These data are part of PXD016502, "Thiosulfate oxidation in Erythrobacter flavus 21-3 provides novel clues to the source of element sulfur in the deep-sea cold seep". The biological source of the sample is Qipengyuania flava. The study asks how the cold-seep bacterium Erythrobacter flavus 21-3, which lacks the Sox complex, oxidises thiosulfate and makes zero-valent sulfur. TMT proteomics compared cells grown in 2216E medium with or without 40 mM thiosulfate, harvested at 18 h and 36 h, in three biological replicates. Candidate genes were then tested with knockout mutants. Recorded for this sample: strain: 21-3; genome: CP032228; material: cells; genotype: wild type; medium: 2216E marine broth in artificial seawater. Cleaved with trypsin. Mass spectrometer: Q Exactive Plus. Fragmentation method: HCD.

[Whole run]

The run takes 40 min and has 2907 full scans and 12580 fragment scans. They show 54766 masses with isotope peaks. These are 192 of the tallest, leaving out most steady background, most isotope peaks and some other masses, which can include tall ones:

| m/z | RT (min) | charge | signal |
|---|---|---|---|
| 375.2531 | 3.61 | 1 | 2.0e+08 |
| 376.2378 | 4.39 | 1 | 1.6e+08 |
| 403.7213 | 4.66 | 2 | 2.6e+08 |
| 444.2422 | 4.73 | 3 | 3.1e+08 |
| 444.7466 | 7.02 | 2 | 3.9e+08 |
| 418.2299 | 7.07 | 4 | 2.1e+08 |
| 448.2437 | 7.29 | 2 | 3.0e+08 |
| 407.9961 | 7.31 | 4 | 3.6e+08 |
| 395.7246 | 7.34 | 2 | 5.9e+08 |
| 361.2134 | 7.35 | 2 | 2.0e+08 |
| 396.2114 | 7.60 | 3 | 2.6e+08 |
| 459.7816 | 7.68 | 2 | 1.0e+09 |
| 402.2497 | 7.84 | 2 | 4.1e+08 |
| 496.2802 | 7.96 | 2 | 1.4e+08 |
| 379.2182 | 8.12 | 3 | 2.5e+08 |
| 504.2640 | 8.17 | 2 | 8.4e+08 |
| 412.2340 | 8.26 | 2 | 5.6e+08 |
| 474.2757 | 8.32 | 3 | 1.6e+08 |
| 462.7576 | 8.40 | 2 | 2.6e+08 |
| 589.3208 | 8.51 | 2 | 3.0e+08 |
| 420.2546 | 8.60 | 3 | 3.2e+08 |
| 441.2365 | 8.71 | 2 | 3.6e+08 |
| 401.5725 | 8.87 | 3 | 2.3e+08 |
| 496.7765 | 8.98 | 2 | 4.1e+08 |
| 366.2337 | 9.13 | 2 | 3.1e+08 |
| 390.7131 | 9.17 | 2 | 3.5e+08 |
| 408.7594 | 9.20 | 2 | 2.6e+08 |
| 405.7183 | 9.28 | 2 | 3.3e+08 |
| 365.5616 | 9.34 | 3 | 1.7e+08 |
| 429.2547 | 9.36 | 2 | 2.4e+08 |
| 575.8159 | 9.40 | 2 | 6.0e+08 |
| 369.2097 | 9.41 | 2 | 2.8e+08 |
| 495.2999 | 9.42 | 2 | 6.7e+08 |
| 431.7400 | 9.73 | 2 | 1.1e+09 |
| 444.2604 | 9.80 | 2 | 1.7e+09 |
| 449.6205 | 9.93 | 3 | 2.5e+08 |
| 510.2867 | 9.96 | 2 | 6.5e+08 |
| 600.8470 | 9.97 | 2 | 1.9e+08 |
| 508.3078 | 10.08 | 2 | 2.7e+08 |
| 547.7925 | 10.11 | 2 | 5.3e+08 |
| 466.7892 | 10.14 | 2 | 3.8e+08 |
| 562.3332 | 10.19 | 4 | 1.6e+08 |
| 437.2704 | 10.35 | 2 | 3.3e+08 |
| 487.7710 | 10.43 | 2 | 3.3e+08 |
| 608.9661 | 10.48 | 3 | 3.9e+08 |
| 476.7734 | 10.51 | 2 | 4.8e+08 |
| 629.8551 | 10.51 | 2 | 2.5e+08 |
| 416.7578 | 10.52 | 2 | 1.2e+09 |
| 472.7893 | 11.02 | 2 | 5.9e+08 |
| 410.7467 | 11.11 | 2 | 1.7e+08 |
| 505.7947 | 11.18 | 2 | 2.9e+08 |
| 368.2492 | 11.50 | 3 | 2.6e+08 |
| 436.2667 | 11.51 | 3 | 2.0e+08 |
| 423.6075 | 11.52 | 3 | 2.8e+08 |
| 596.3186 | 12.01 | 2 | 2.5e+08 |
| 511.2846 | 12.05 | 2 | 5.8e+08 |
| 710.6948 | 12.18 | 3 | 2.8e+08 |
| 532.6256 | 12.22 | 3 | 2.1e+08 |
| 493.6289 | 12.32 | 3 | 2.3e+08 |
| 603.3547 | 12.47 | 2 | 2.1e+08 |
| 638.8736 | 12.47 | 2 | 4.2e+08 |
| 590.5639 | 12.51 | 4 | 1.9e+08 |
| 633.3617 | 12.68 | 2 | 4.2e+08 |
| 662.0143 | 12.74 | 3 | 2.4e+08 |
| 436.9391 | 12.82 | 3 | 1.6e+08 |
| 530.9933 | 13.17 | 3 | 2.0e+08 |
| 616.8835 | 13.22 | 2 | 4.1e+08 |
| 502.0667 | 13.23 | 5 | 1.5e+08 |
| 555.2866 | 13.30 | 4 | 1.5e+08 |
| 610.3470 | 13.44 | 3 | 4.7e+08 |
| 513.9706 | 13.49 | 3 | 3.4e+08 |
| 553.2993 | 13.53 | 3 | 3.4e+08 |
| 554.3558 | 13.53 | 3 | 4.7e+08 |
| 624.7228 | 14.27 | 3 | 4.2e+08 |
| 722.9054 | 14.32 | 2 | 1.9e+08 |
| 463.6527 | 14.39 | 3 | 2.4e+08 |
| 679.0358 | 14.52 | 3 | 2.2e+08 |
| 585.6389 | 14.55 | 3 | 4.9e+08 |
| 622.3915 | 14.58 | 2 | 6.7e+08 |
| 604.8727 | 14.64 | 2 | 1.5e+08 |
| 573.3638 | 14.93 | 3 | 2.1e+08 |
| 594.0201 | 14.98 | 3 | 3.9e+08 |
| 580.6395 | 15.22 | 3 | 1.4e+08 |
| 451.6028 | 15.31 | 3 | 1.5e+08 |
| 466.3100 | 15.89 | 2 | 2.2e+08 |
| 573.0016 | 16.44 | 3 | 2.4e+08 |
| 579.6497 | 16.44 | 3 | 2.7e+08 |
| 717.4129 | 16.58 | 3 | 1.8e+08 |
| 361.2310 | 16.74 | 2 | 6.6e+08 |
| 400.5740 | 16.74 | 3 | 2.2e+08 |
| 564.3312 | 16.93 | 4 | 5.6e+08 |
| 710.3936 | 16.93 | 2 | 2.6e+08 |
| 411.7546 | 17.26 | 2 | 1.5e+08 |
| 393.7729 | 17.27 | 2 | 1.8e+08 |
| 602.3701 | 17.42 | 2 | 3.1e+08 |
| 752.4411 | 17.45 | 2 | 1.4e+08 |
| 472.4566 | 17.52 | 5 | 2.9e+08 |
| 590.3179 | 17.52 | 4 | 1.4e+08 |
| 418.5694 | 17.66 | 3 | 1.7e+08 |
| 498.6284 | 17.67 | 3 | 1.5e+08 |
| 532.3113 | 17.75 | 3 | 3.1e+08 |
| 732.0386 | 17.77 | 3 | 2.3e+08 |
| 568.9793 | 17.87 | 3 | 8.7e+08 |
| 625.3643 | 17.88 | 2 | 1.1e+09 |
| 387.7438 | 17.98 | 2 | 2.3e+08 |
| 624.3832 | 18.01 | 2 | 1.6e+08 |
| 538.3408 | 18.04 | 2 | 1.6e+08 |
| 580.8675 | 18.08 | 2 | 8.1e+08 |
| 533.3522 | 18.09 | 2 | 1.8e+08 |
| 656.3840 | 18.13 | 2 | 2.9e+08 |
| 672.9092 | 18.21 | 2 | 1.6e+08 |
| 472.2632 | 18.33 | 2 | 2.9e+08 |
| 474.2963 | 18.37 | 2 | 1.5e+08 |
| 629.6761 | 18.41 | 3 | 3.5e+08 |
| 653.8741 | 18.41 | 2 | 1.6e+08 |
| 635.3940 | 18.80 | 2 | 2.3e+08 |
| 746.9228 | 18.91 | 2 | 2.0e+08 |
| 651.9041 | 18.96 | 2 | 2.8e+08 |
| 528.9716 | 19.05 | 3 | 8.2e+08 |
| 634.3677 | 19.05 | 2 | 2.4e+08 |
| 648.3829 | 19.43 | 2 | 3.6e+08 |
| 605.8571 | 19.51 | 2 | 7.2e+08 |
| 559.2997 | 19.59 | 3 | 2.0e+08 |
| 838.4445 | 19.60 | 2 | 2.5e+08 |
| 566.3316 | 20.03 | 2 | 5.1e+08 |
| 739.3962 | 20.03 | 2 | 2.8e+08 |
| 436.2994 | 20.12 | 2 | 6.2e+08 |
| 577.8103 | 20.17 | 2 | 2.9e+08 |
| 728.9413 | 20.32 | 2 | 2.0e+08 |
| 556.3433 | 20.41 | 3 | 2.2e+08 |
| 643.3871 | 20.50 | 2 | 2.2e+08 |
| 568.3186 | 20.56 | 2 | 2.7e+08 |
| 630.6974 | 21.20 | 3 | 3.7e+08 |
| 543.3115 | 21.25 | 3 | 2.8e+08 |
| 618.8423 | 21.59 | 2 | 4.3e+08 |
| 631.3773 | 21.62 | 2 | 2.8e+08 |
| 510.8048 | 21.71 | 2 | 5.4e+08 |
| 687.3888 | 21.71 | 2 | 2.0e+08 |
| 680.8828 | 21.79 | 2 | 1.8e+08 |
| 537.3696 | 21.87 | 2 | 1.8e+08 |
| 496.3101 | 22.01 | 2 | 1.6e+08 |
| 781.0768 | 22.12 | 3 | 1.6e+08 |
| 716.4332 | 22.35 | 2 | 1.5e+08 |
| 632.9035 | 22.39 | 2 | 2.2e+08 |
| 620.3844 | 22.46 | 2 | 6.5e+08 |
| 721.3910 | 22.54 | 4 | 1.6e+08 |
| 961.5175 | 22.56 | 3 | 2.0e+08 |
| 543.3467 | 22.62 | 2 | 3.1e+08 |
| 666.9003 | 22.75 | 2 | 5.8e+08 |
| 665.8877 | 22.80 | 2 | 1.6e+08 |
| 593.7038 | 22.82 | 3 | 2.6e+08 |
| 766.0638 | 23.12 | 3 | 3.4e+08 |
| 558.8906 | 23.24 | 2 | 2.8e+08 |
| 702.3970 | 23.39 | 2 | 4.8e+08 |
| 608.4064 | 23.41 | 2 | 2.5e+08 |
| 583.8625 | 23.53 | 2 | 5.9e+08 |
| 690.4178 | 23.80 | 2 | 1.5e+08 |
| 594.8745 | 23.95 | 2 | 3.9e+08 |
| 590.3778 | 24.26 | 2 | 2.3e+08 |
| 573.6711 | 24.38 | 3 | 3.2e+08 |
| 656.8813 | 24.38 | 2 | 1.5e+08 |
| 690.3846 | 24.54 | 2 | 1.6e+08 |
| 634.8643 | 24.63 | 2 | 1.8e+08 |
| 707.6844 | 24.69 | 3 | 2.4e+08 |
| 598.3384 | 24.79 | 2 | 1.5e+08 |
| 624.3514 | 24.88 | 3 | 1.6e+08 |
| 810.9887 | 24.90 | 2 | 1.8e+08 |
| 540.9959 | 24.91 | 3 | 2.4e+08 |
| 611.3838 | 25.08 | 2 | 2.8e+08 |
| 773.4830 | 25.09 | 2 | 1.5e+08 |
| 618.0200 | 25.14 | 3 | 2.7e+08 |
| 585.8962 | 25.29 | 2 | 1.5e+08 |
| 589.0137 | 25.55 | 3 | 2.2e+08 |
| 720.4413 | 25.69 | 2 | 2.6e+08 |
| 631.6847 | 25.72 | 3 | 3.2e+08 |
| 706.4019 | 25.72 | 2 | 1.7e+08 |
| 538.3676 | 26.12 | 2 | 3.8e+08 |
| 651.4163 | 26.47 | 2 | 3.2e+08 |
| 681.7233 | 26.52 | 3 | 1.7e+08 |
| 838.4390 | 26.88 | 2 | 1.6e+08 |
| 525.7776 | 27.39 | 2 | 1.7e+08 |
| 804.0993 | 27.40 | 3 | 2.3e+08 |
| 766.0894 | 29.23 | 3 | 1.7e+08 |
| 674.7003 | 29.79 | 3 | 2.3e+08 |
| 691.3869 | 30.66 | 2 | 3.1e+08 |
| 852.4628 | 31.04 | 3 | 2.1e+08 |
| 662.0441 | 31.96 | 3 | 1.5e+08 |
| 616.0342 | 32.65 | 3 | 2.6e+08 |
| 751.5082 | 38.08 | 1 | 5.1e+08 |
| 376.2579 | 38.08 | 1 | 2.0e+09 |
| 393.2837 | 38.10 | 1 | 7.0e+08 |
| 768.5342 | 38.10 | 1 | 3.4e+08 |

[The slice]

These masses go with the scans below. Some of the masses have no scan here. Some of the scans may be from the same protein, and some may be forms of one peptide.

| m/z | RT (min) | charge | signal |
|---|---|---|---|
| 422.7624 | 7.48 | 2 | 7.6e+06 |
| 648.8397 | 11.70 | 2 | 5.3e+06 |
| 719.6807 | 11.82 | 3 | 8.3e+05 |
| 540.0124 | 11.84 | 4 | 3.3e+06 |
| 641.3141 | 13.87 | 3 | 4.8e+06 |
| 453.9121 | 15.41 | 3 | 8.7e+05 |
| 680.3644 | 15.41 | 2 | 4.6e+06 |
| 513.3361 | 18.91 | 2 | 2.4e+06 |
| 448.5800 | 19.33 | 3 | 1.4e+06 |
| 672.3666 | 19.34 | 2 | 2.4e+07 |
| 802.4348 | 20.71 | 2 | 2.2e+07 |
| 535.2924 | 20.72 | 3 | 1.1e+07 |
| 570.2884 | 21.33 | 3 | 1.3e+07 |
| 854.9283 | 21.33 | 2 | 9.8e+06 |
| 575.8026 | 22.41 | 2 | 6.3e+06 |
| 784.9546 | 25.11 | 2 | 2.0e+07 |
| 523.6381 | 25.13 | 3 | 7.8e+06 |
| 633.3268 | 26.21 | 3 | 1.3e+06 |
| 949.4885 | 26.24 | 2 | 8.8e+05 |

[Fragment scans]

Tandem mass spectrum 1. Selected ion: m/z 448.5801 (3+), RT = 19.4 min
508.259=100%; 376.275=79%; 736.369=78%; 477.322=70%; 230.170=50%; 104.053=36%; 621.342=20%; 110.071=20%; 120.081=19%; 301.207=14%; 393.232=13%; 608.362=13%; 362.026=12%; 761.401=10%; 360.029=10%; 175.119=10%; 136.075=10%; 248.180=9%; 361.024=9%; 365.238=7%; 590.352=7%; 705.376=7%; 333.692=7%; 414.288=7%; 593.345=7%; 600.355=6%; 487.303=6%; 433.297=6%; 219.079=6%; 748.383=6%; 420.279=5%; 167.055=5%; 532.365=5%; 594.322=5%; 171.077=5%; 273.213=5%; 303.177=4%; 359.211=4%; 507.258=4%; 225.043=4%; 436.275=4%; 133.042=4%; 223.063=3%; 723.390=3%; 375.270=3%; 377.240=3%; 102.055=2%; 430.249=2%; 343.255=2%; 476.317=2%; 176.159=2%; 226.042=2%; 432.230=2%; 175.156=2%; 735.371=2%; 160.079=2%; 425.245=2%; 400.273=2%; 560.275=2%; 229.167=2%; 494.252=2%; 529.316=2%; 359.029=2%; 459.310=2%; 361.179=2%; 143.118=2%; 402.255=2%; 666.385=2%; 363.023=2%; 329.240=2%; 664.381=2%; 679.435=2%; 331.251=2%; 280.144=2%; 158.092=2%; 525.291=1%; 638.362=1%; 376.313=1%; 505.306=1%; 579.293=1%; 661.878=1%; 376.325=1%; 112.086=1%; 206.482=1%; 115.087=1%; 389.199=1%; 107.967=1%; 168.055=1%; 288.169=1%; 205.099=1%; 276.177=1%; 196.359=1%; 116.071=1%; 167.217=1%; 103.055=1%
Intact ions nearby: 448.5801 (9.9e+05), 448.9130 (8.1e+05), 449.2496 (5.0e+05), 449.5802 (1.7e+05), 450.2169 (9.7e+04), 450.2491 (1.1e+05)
Interpreted peaks: imm. M = 104.053; imm. Y = 136.075; whole tag = 230.170; a1 = 365.238; y1 = 376.275; b1 = 393.232; y2-H2O = 459.310; y2 = 477.322; b2 = 508.259; y3-H2O = 590.352; a3 = 593.345; y3 = 608.362; b3 = 621.342; y4-H2O = 705.376; y4 = 723.390; b4 = 736.369
Leading candidate: (+229.16)-YDIDMTK(+229.16) - very strong

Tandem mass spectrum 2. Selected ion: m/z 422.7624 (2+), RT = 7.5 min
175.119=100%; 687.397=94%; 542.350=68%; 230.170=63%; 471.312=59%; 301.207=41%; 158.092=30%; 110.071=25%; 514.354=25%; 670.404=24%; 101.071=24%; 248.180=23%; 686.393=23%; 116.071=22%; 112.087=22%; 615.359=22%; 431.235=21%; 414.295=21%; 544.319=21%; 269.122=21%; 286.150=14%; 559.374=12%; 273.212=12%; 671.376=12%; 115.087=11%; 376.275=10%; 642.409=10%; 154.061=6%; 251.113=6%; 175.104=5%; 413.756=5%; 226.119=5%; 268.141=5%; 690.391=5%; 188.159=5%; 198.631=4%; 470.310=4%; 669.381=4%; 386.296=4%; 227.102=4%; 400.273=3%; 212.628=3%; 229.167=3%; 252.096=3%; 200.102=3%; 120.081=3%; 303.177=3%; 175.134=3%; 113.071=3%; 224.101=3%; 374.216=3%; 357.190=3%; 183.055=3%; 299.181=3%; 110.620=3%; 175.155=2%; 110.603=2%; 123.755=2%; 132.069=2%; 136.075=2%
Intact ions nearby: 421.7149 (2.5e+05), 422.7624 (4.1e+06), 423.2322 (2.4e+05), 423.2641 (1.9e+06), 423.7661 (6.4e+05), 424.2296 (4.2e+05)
Interpreted peaks: imm. R-NH3 = 112.087; y1-NH3 = 158.092; y1 = 175.119; AGA internal = 200.102; whole tag = 230.170; a1 = 273.212; y3-NH3 = 286.150; b1 = 301.207; y3 = 303.177; y4-NH3 = 357.190; y4 = 374.216; a2 = 386.296; p-H2O++ = 413.756; b2 = 414.295; y5 = 431.235; b3 = 471.312; a4 = 514.354; b4 = 542.350; y6 = 544.319; a6 = 642.409; b6 = 670.404
Leading candidate: (+229.16)-ALGAGAR - strong

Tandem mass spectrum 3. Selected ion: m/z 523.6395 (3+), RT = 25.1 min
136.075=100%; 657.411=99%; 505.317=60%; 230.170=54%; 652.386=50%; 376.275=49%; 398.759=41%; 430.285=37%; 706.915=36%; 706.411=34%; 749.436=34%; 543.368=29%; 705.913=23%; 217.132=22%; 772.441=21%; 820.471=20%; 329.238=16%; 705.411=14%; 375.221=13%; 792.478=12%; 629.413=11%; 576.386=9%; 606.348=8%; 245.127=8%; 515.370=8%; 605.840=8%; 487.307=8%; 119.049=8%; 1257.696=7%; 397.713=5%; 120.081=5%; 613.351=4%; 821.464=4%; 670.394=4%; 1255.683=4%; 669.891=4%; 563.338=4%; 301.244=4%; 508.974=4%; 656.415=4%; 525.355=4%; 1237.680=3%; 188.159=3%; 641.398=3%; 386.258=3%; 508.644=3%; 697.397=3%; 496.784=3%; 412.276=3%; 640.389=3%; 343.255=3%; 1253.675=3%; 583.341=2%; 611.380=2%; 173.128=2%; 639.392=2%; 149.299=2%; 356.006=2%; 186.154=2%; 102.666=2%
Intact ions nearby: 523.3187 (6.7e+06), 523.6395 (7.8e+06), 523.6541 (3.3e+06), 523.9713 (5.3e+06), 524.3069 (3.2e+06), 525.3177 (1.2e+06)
Interpreted peaks: imm. F = 120.081; imm. Y = 136.075; PF-CO internal = 217.132; whole tag = 230.170; PF internal = 245.127; a1 = 301.244; b1 = 329.238; y4++ = 375.221; y1 = 376.275; b2-H2O = 412.276; b2 = 430.285; y2-H2O = 487.307; y2 = 505.317; a3 = 515.370; b3-H2O = 525.355; b3 = 543.368; a4 = 629.413; b4-NH3 = 640.389; y3 = 652.386; b4 = 657.411; y4 = 749.436; a5 = 792.478; b5 = 820.471
Leading candidate: (+229.16)-VTINYPFEK(+229.16) - very strong

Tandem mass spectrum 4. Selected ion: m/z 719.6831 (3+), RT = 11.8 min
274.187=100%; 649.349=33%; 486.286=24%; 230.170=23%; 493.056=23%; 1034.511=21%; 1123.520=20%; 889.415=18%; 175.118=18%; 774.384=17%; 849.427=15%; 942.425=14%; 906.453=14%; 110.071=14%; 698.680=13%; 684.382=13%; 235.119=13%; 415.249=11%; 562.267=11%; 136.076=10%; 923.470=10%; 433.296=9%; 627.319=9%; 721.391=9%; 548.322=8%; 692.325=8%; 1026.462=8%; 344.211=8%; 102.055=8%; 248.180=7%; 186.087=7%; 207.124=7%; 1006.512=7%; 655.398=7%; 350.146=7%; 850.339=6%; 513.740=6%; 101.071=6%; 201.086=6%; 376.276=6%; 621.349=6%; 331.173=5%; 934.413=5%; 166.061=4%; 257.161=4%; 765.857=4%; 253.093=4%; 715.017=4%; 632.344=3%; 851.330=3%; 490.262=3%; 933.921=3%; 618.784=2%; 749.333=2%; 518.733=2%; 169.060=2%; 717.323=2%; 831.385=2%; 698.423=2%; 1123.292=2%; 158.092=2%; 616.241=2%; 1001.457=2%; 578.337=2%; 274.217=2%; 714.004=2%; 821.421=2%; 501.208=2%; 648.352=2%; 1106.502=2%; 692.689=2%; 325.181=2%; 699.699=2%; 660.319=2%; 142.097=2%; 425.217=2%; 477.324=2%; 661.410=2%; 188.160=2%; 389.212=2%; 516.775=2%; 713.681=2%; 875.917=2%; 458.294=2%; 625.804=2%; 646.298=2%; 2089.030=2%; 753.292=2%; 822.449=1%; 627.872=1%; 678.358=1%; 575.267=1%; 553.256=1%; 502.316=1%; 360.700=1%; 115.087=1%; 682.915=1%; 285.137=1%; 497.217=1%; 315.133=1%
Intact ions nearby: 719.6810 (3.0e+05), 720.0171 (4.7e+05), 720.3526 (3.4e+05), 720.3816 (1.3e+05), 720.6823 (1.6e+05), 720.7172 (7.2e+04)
Interpreted peaks: imm. Q = 101.071; imm. E = 102.055; imm. H = 110.071; imm. Y = 136.076; y1-NH3 = 158.092; y1 = 175.118; GQ internal = 186.087; AE internal = 201.086; PH-CO internal = 207.124; whole tag = 230.170; PH internal = 235.119; HD internal = 253.093; y2-NH3 = 257.161; y2 = 274.187; b1 = 344.211; PHD internal = 350.146; y3 = 389.212; b2 = 415.249; a3 = 458.294; b3 = 486.286; y4 = 490.262; PHDF internal = 497.217; DFHT internal = 501.208; y8++ = 513.740; y9-H2O++ = 553.256; y9++ = 562.267; b10-H2O++ = 625.804; y5 = 627.319; y11-NH3++ = 646.298; b4 = 649.349; b11++ = 692.325; p-H2O+++ = 713.681; p-NH3+++ = 714.004; b12++ = 765.857; y6 = 774.384; b6 = 849.427; b14-H2O++ = 875.917; y7 = 889.415; b7 = 906.453; b15-NH3++ = 933.921; b15++ = 942.425; a8 = 1006.512; y8 = 1026.462; b8 = 1034.511; y9-NH3 = 1106.502; y9 = 1123.520
Leading candidate: (+229.16)-NAAYAEGQPHDFHTDVR - very strong

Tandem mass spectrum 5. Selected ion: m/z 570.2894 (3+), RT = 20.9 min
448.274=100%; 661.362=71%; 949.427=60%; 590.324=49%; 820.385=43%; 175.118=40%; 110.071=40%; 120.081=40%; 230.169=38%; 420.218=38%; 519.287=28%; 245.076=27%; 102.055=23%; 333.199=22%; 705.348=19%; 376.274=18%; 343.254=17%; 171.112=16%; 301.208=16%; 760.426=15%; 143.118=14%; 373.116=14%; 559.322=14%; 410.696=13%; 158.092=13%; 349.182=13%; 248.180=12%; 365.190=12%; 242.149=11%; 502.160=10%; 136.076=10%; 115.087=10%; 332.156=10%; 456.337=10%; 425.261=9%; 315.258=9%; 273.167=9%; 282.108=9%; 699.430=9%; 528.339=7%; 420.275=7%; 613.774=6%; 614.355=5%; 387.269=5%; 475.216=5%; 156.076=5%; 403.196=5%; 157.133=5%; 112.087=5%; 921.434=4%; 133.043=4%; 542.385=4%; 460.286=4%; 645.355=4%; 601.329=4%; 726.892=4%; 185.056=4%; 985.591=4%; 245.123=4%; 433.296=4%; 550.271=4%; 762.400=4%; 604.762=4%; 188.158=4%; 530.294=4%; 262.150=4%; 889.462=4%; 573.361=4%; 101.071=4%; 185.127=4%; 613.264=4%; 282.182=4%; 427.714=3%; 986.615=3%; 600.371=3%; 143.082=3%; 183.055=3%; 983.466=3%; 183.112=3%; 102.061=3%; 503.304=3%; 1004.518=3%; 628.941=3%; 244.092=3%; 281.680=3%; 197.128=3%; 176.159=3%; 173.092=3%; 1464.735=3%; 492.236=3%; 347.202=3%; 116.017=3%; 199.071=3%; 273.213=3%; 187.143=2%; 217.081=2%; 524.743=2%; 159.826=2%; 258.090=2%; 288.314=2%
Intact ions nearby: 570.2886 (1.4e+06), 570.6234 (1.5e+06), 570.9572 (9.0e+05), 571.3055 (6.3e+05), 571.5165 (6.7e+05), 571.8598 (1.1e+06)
Interpreted peaks: imm. E = 102.055; imm. R-NH3 = 112.087; AA-CO internal = 115.087; imm. F = 120.081; imm. C(cam) = 133.043; AA internal = 143.082; VA-CO internal = 143.118; y1-NH3 = 158.092; VA internal = 171.112; y1 = 175.118; DE-CO internal = 217.081; whole tag = 230.169; VAA internal = 242.149; DE internal = 245.076; y2-NH3 = 245.123; PC(+57.02) internal = 258.090; y2 = 262.150; a1 = 273.213; b1 = 301.208; y3-NH3 = 332.156; y3 = 349.182; PC(+57.02)D internal = 373.116; y4-NH3 = 403.196; y4 = 420.218; a2 = 420.275; b2 = 448.274; PC(+57.02)DE internal = 502.160; y5 = 519.287; y6 = 590.324; y7 = 661.362; b4 = 705.348; y8 = 760.426; b5 = 820.385; y9 = 889.462; a6 = 921.434; b6 = 949.427
Leading candidate: (+229.16)-AFPC(+57.02)DEVAAVASSR - very strong

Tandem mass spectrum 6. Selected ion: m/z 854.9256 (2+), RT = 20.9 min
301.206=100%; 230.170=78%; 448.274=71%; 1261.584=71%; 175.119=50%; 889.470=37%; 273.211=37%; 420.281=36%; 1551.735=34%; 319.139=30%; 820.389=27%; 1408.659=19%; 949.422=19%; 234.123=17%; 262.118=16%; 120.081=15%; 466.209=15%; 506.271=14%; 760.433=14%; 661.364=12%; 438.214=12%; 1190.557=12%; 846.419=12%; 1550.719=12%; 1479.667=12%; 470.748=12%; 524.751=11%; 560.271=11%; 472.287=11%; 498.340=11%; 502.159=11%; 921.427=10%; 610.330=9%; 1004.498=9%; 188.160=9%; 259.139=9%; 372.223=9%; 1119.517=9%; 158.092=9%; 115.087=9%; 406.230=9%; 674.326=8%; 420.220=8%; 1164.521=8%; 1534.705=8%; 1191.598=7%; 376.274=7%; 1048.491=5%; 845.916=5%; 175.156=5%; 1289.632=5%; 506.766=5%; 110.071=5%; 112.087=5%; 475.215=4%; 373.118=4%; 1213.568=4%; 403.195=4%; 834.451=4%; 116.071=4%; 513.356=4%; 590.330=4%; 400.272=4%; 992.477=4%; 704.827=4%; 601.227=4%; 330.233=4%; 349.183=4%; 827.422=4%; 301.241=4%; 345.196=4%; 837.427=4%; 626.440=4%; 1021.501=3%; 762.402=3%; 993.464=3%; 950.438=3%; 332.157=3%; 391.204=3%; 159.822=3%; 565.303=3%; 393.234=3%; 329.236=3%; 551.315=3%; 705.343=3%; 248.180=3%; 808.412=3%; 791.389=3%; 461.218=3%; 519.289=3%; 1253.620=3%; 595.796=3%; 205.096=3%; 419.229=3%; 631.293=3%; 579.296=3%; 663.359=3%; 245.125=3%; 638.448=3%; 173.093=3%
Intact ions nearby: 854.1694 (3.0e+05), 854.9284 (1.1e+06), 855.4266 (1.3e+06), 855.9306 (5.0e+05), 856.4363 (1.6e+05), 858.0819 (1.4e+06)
Same neutral mass as scan 5, in a different charge state and at about the same time. The peaks in common include that scan's y1, y3, y4, y5, y6, y7, y8 and y9.
Interpreted peaks: imm. R-NH3 = 112.087; imm. F = 120.081; y1-NH3 = 158.092; y1 = 175.119; whole tag = 230.170; y2-NH3 = 245.125; a1 = 273.211; b1 = 301.206; y3-NH3 = 332.157; y3 = 349.183; PC(+57.02)D internal = 373.118; y4-NH3 = 403.195; y4 = 420.220; a2 = 420.281; b2 = 448.274; PC(+57.02)DE internal = 502.159; y5 = 519.289; y6 = 590.330; PC(+57.02)DEV internal = 601.227; y12++ = 631.293; y7 = 661.364; y13++ = 704.827; y8 = 760.433; b5 = 820.389; p-H2O++ = 845.916; p-NH3++ = 846.419; y9 = 889.470; a6 = 921.427; b6 = 949.422; y10 = 1004.498; b7 = 1048.491; b8 = 1119.517; y11 = 1164.521; b9 = 1190.557; y12 = 1261.584; b10 = 1289.632; y13 = 1408.659
Leading candidate: (+229.16)-AFPC(+57.02)DEVAAVASSR - very strong

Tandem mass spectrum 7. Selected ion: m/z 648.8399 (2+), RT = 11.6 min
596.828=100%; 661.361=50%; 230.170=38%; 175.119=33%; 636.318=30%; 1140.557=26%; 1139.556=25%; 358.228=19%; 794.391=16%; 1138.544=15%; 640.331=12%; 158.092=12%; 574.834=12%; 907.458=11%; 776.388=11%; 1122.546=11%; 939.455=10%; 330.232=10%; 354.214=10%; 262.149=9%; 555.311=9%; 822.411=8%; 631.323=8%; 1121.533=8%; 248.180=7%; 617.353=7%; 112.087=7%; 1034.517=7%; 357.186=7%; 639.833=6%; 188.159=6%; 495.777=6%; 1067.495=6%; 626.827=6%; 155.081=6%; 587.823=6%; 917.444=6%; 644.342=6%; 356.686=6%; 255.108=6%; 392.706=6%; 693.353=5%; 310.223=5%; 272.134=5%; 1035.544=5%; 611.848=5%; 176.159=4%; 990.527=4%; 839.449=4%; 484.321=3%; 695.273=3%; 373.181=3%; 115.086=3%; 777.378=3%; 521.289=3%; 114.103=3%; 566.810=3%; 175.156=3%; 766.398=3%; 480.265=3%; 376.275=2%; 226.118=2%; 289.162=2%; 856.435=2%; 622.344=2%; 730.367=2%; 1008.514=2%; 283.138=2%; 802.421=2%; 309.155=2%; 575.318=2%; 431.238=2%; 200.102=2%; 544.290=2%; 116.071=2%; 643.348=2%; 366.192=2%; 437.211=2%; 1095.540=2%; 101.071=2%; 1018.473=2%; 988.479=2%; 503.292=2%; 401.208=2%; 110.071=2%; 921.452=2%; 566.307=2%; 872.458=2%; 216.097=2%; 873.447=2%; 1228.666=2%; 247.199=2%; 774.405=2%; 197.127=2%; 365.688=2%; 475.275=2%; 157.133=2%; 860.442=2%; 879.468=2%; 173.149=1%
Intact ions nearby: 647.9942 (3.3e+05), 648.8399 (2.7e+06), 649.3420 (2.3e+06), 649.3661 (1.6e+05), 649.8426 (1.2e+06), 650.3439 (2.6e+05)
Interpreted peaks: imm. Q = 101.071; imm. R-NH3 = 112.087; y1-NH3 = 158.092; y1 = 175.119; whole tag = 230.170; y2-NH3 = 272.134; y2 = 289.162; a1 = 330.232; b1 = 358.228; y3-NH3 = 373.181; y4 = 503.292; b2 = 521.289; b3 = 636.318; p-H2O++ = 639.833; p-NH3++ = 640.331; y6-H2O = 643.348; y6-NH3 = 644.342; y6 = 661.361; y7 = 776.388; b5 = 794.391; b6 = 907.458; y8-H2O = 921.452; y8 = 939.455; b7 = 1008.514; b8 = 1122.546
Leading candidate: (+229.16)-QYDGTLTNR - very strong

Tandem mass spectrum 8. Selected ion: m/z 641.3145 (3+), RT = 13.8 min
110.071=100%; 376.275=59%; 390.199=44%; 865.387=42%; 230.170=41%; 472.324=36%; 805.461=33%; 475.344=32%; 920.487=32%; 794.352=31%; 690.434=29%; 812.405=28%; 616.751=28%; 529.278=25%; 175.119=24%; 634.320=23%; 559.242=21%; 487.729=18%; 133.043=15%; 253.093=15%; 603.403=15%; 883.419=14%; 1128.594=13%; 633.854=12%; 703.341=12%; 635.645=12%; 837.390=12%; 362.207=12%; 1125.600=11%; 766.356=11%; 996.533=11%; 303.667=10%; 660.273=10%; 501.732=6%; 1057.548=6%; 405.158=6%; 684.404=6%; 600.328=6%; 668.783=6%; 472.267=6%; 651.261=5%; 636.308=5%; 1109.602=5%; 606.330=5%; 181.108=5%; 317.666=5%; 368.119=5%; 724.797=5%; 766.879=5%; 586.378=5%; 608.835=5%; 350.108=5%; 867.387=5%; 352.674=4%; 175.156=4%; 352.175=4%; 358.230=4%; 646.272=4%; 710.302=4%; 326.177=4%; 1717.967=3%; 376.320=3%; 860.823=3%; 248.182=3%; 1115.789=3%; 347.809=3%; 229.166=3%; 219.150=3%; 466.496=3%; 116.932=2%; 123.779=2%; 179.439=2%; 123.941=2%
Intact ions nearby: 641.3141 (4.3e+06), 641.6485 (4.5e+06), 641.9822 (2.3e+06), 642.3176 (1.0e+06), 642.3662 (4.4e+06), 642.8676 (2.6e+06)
Interpreted peaks: imm. H = 110.071; imm. C(cam) = 133.043; whole tag = 230.170; HD internal = 253.093; a1 = 362.207; HDD internal = 368.119; y1 = 376.275; b1 = 390.199; PFC(+57.02) internal = 405.158; y2 = 475.344; b6++ = 501.732; y7++ = 529.278; b7++ = 559.242; y3-NH3 = 586.378; y3 = 603.403; a3 = 606.330; b8++ = 616.751; b3 = 634.320; p-NH3+++ = 635.645; b9-H2O++ = 651.261; b9++ = 660.273; y4 = 690.434; a4 = 766.356; y11++ = 766.879; b4 = 794.352; y5 = 805.461; a5 = 837.390; b5 = 865.387; y6 = 920.487; y7 = 1057.548; y8 = 1128.594
Leading candidate: (+229.16)-C(+57.02)PFC(+57.02)AHDDSQVK(+229.16) - very strong

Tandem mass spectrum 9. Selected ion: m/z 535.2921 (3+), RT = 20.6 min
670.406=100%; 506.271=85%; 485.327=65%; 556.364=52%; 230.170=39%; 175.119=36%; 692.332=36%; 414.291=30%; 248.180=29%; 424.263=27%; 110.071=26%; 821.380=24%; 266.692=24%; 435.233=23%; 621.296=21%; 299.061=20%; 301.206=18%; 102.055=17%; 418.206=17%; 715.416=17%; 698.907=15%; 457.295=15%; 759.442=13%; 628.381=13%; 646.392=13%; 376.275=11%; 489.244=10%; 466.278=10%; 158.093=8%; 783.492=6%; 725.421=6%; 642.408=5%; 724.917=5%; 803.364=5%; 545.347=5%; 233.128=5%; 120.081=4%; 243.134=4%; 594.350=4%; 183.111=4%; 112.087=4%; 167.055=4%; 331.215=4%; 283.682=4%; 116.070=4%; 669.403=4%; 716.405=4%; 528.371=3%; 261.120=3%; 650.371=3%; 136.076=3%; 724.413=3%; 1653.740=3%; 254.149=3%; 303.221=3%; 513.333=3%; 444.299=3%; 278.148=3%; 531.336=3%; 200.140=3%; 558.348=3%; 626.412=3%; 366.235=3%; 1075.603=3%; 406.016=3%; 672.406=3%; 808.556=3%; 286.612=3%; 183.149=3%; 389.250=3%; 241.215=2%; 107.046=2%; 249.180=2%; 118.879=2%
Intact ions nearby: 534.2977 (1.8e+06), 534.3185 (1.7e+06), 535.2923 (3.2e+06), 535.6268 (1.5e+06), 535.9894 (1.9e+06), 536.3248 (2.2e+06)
Interpreted peaks: imm. E = 102.055; imm. R-NH3 = 112.087; imm. Y = 136.076; y1-NH3 = 158.093; y1 = 175.119; whole tag = 230.170; LE internal = 243.134; b1 = 301.206; b2 = 414.291; y3-NH3 = 418.206; y3 = 435.233; b3 = 485.327; y4-NH3 = 489.244; y4 = 506.271; a4 = 528.371; b4 = 556.364; y5 = 621.296; a5 = 642.408; b5 = 670.406; y6 = 692.332; b6 = 783.492; y7-H2O = 803.364; y7 = 821.380
Leading candidate: (+229.16)-AIAANLEADAPYR - very strong

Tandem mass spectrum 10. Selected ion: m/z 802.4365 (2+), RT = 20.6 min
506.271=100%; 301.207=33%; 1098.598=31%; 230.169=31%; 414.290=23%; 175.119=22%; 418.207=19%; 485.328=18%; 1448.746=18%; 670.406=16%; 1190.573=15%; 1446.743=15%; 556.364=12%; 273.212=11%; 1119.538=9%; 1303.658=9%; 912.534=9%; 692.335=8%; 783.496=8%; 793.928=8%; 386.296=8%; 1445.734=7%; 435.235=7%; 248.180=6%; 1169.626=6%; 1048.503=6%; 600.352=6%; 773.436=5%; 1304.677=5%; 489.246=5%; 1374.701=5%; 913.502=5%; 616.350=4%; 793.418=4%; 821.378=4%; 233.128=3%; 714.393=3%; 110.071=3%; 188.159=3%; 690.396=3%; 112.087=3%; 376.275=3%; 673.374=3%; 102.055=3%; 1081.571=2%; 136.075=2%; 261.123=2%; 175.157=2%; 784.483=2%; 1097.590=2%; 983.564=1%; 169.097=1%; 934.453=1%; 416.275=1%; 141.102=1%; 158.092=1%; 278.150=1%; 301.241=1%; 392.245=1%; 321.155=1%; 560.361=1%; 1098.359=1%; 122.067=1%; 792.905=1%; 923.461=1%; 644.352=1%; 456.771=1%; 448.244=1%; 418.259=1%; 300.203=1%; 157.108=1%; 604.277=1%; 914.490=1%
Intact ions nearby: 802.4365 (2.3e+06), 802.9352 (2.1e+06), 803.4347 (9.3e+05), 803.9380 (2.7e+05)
The same neutral mass as scan 9, at another charge and at about the same time. Shared peaks include scan 9's b4, b5, b6, y1, y3, y4, y6 and y7.
Interpreted peaks: imm. E = 102.055; imm. R-NH3 = 112.087; imm. Y = 136.075; AP-CO internal = 141.102; y1-H2O = 157.108; y1-NH3 = 158.092; AP internal = 169.097; y1 = 175.119; whole tag = 230.169; PY-CO internal = 233.128; PY internal = 261.123; a1 = 273.212; b1 = 301.207; y2-NH3 = 321.155; a2 = 386.296; b2 = 414.290; y3-NH3 = 418.207; y3 = 435.235; b3 = 485.328; y4-NH3 = 489.246; y4 = 506.271; b4 = 556.364; y5-NH3 = 604.277; b5 = 670.406; y6 = 692.335; b6 = 783.496; p-NH3++ = 793.928; y7 = 821.378; b7 = 912.534; y8 = 934.453; b8 = 983.564; y9 = 1048.503; b9-NH3 = 1081.571; b9 = 1098.598; y10 = 1119.538; b10 = 1169.626; y11 = 1190.573; y12 = 1303.658
Leading candidate: (+229.16)-AIAANLEADAPYR - very strong

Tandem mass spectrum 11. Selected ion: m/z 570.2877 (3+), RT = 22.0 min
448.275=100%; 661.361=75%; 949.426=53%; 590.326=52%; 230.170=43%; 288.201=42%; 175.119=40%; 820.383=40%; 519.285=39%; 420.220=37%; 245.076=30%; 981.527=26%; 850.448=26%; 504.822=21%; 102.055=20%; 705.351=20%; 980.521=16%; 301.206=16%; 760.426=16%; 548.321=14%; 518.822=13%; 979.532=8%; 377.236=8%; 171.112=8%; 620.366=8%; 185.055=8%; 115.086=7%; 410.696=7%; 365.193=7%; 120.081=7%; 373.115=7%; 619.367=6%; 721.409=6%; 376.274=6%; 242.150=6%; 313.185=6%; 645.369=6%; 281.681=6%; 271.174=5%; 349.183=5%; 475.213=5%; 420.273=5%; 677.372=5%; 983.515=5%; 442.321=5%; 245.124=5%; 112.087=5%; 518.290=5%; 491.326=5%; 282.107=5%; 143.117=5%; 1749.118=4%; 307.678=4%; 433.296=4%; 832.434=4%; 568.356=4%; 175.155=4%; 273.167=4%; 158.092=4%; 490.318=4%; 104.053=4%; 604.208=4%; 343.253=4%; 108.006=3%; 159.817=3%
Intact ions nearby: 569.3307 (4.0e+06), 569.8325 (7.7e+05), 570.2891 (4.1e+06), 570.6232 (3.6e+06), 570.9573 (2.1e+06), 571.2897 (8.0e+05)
The same neutral mass as scan 6, at another charge. The peaks in common include scan 6's b6, y1, y3, y4, y5, y6, y7 and y8.
Interpreted peaks: imm. E = 102.055; imm. R-NH3 = 112.087; imm. F = 120.081; VA-CO internal = 143.117; y1-NH3 = 158.092; VA internal = 171.112; y1 = 175.119; whole tag = 230.170; VAA internal = 242.150; DE internal = 245.076; y2-NH3 = 245.124; b1 = 301.206; AAVA internal = 313.185; y3 = 349.183; PC(+57.02)D internal = 373.115; y4 = 420.220; b2 = 448.275; y5 = 519.285; y6 = 590.326; y7 = 661.361; b4 = 705.351; y8 = 760.426; b5 = 820.383; b6 = 949.426
Leading candidate: (+229.16)-AFPC(+57.02)DEVAAVASSR - very strong

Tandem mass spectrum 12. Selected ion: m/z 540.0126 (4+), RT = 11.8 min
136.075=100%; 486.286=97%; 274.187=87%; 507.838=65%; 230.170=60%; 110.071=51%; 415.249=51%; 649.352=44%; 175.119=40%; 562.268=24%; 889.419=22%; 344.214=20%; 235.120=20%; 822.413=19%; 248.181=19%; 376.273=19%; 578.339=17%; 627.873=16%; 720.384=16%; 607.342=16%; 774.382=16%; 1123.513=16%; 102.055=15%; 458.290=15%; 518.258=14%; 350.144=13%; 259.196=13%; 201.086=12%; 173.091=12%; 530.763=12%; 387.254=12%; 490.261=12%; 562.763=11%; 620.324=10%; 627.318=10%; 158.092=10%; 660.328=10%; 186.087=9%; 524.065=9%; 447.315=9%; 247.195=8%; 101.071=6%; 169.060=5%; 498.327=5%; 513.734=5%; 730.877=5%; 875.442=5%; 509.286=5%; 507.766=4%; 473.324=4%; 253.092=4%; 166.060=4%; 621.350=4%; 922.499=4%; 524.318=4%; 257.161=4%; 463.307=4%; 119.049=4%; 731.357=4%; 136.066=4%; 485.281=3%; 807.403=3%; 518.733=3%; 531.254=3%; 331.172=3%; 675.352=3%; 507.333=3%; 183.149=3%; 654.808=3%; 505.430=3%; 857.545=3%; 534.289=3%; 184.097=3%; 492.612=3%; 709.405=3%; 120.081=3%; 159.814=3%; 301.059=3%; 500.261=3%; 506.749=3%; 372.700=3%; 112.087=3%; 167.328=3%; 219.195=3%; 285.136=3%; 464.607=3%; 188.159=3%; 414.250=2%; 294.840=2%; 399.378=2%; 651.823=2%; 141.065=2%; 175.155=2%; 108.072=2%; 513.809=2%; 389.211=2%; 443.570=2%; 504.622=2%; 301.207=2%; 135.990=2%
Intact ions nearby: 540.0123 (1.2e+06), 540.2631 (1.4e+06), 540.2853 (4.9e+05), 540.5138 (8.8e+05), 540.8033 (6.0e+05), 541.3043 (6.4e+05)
Same neutral mass as scan 4, at another charge and at about the same time. The peaks in common include scan 4's y3, y4, y5, y6, y7, y8++, y9 and y9++.
Interpreted peaks: imm. Q = 101.071; imm. E = 102.055; imm. H = 110.071; imm. R-NH3 = 112.087; imm. F = 120.081; imm. Y = 136.075; y1-NH3 = 158.092; AE-CO internal = 173.091; y1 = 175.119; GQ internal = 186.087; AE internal = 201.086; whole tag = 230.170; PH internal = 235.120; HD internal = 253.092; y2-NH3 = 257.161; y2 = 274.187; FH internal = 285.136; b1 = 344.214; PHD internal = 350.144; a2 = 387.254; y3 = 389.211; b2 = 415.249; a3 = 458.290; b3 = 486.286; y4 = 490.261; y8++ = 513.734; y9++ = 562.268; a4 = 621.350; y5 = 627.318; b4 = 649.352; y11++ = 654.808; b5 = 720.384; y6 = 774.382; y7 = 889.419; y9 = 1123.513
Leading candidate: (+229.16)-NAAYAEGQPHDFHTDVR - very strong

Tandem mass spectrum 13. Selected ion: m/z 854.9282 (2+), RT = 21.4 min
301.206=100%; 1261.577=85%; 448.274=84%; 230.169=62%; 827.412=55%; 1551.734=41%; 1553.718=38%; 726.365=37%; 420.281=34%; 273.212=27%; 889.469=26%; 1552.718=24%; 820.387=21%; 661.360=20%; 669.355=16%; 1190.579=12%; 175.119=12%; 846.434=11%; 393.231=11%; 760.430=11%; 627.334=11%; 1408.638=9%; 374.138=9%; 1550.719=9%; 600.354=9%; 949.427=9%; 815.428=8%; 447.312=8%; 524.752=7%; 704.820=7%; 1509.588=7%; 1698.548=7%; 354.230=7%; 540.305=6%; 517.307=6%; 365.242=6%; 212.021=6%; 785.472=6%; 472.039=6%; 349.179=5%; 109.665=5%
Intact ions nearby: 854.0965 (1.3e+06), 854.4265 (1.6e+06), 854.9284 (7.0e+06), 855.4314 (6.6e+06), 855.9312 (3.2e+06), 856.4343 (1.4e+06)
Same neutral mass as scan 11, at another charge. The peaks in common include scan 11's b1, b2, b5, b6, y1, y3, y7 and y8.
Interpreted peaks: y1 = 175.119; whole tag = 230.169; a1 = 273.212; b1 = 301.206; y3 = 349.179; a2 = 420.281; b2 = 448.274; y7 = 661.360; y13++ = 704.820; y8 = 760.430; b5 = 820.387; y9 = 889.469; b6 = 949.427; b9 = 1190.579; y12 = 1261.577; y13 = 1408.638
Leading candidate: (+229.16)-AFPC(+57.02)DEVAAVASSR - very strong

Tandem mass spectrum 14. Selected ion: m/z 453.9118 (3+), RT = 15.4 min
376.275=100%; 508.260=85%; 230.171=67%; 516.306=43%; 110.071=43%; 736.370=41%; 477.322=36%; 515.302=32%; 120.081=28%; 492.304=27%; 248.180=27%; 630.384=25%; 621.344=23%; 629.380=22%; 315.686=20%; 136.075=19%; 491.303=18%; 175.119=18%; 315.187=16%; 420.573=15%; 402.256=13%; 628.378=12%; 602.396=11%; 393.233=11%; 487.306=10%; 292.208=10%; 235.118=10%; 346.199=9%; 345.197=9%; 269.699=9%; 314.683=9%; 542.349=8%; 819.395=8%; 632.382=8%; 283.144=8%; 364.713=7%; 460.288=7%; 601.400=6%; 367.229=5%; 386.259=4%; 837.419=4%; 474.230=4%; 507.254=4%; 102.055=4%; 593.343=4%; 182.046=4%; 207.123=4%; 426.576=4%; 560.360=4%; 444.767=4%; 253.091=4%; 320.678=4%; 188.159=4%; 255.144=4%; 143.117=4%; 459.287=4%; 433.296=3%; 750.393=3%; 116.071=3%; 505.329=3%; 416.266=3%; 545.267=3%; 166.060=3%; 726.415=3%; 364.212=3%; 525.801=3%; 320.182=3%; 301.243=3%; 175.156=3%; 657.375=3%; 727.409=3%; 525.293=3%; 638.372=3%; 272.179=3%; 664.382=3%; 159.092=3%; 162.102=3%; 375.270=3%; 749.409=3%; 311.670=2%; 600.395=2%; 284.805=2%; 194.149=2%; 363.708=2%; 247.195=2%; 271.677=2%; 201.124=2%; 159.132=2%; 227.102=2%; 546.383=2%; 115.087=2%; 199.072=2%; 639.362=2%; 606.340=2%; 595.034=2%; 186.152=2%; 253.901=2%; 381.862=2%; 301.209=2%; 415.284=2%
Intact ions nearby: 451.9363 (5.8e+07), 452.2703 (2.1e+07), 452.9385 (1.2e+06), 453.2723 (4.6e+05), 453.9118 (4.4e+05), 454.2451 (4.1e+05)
Compared with scan 1, the neutral mass is about 16.00 Da heavier. Shared peaks include scan 1's b1, b2, b3, b4, y1 and y2.
Interpreted peaks: imm. Y = 136.075; whole tag = 230.171; y1 = 376.275; b1 = 393.233; y2 = 477.322; b2 = 508.260; y3-CH4SO = 560.360; a3 = 593.343; b3 = 621.344; b4 = 736.370
Leading candidate: (+229.16)-YDIDM(+15.99)TK(+229.16) - very strong

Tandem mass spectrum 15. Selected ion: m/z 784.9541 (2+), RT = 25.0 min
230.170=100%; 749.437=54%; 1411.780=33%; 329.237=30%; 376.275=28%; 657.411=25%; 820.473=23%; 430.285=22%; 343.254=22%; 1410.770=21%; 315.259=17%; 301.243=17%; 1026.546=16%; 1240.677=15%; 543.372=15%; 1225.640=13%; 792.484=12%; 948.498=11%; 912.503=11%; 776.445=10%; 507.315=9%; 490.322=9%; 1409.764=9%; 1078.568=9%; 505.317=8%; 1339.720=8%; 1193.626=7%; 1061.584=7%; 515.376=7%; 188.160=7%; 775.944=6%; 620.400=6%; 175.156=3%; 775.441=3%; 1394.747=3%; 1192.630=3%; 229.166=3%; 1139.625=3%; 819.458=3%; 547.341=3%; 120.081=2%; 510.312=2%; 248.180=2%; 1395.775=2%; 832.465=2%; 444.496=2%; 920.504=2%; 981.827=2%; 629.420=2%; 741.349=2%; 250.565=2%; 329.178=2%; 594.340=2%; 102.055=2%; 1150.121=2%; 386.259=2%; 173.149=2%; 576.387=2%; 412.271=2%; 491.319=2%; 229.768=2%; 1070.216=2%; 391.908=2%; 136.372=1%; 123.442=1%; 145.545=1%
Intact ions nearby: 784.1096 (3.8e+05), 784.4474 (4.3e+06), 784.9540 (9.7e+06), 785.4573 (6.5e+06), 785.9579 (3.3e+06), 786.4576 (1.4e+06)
Same neutral mass as scan 3, at another charge and at about the same time. Recurring here: that scan's b1, b2, b3, b4, b5, y1, y2 and y4.
Interpreted peaks: imm. E = 102.055; imm. F = 120.081; whole tag = 230.170; a1 = 301.243; b1 = 329.237; y1 = 376.275; b2-H2O = 412.271; b2 = 430.285; y2 = 505.317; a3 = 515.376; b3 = 543.372; a4 = 629.420; b4 = 657.411; y4 = 749.437; p-H2O++ = 775.944; p-NH3++ = 776.445; a5 = 792.484; b5 = 820.473; y5 = 912.503; y6 = 1026.546; y7 = 1139.625; b8 = 1193.626; y8 = 1240.677
Leading candidate: (+229.16)-VTINYPFEK(+229.16) - very strong

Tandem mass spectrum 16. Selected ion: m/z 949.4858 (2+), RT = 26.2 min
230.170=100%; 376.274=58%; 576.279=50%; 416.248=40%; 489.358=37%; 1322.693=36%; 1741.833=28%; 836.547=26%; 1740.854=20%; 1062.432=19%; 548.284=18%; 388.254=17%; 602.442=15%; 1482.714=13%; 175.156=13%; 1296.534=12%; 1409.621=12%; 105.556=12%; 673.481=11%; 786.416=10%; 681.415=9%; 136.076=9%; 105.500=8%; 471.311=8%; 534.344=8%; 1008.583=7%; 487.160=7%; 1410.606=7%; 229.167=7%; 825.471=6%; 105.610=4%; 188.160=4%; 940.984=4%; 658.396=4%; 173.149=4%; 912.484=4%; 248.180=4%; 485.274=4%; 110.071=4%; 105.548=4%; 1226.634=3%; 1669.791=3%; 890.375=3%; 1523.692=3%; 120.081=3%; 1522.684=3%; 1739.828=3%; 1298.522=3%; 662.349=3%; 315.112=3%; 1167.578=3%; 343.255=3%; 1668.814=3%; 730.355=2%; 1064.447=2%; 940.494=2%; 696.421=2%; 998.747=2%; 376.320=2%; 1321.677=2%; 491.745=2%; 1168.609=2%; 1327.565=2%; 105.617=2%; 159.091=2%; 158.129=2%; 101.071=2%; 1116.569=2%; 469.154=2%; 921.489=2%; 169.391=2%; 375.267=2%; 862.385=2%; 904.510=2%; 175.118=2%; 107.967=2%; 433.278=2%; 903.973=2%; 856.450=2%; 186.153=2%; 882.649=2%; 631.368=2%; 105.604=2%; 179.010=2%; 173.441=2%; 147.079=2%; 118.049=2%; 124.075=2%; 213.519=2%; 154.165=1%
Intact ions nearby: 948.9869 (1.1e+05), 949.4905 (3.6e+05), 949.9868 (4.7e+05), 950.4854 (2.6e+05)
Interpreted peaks: imm. Y = 136.076; imm. W = 159.091; whole tag = 230.170; C(+57.02)PG internal = 315.112; y1 = 376.274; a1 = 388.254; b1 = 416.248; PGC(+57.02)GD internal = 487.160; y2 = 489.358; a2 = 548.284; b2 = 576.279; y3 = 602.442; y4 = 673.481; b4 = 730.355; y5 = 836.547; a5 = 862.385; b5 = 890.375; p-H2O++ = 940.494; p-NH3++ = 940.984; y7 = 1008.583; b7 = 1062.432; y8 = 1168.609; b9 = 1296.534; y10 = 1322.693; b10 = 1409.621; y11 = 1482.714; b11 = 1522.684; b11 M+1 = 1523.692
Leading candidate: (+229.16)-WC(+57.02)PGC(+57.02)GDYAILK(+229.16) - very strong

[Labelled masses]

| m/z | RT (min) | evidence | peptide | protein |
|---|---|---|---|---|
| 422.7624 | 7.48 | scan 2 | (+229.16)-ALGAGAR | 2-oxoglutarate ferredoxin oxidoreductase subunit beta (A0A3T1CJ94) |
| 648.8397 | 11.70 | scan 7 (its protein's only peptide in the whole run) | (+229.16)-QYDGTLTNR | Glutathione synthase (A0A5P6NFJ8) (rests on one peptide) |
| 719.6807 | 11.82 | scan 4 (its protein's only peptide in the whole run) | (+229.16)-NAAYAEGQPHDFHTDVR | Uncharacterized protein (A0A5P6NBH3) (rests on one peptide) |
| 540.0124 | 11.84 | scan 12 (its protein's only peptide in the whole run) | (+229.16)-NAAYAEGQPHDFHTDVR | Uncharacterized protein (A0A5P6NBH3) (rests on one peptide) |
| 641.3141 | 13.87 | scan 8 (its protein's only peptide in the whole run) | (+229.16)-C(+57.02)PFC(+57.02)AHDDSQVK(+229.16) | nrdR (rests on one peptide) |
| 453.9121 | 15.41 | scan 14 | (+229.16)-YDIDM(+15.99)TK(+229.16) | nuoI |
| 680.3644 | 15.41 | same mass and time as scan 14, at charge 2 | (+229.16)-YDIDM(+15.99)TK(+229.16) | nuoI |
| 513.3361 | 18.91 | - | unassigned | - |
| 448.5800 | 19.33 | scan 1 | (+229.16)-YDIDMTK(+229.16) | nuoI |
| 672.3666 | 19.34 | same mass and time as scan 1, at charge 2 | (+229.16)-YDIDMTK(+229.16) | nuoI |
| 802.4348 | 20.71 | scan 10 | (+229.16)-AIAANLEADAPYR | nuoI |
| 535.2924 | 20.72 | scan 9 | (+229.16)-AIAANLEADAPYR | nuoI |
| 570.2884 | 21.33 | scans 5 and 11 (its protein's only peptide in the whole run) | (+229.16)-AFPC(+57.02)DEVAAVASSR | asd (rests on one peptide) |
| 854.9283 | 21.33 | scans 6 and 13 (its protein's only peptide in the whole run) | (+229.16)-AFPC(+57.02)DEVAAVASSR | asd (rests on one peptide) |
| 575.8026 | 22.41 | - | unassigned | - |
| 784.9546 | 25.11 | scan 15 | (+229.16)-VTINYPFEK(+229.16) | nuoI |
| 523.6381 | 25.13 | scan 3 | (+229.16)-VTINYPFEK(+229.16) | nuoI |
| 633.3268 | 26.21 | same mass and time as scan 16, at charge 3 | (+229.16)-WC(+57.02)PGC(+57.02)GDYAILK(+229.16) | 2-oxoglutarate ferredoxin oxidoreductase subunit beta (A0A3T1CJ94) |
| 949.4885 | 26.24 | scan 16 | (+229.16)-WC(+57.02)PGC(+57.02)GDYAILK(+229.16) | 2-oxoglutarate ferredoxin oxidoreductase subunit beta (A0A3T1CJ94) |

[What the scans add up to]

- Scans 1, 3, 9, 10, 14 and 15: 3 peptides of NADH-quinone oxidoreductase subunit I (nuoI, A0A222EVE0, Qipengyuania flava). These scans cover residues 31-39, 94-100 and 149-161 of its 161 residues.
- Scans 2 and 16: 2 peptides of 2-oxoglutarate ferredoxin oxidoreductase subunit beta (EKJ_18890, A0A3T1CJ94, Qipengyuania flava). These scans cover residues 22-33 and 165-171 of its 344 residues.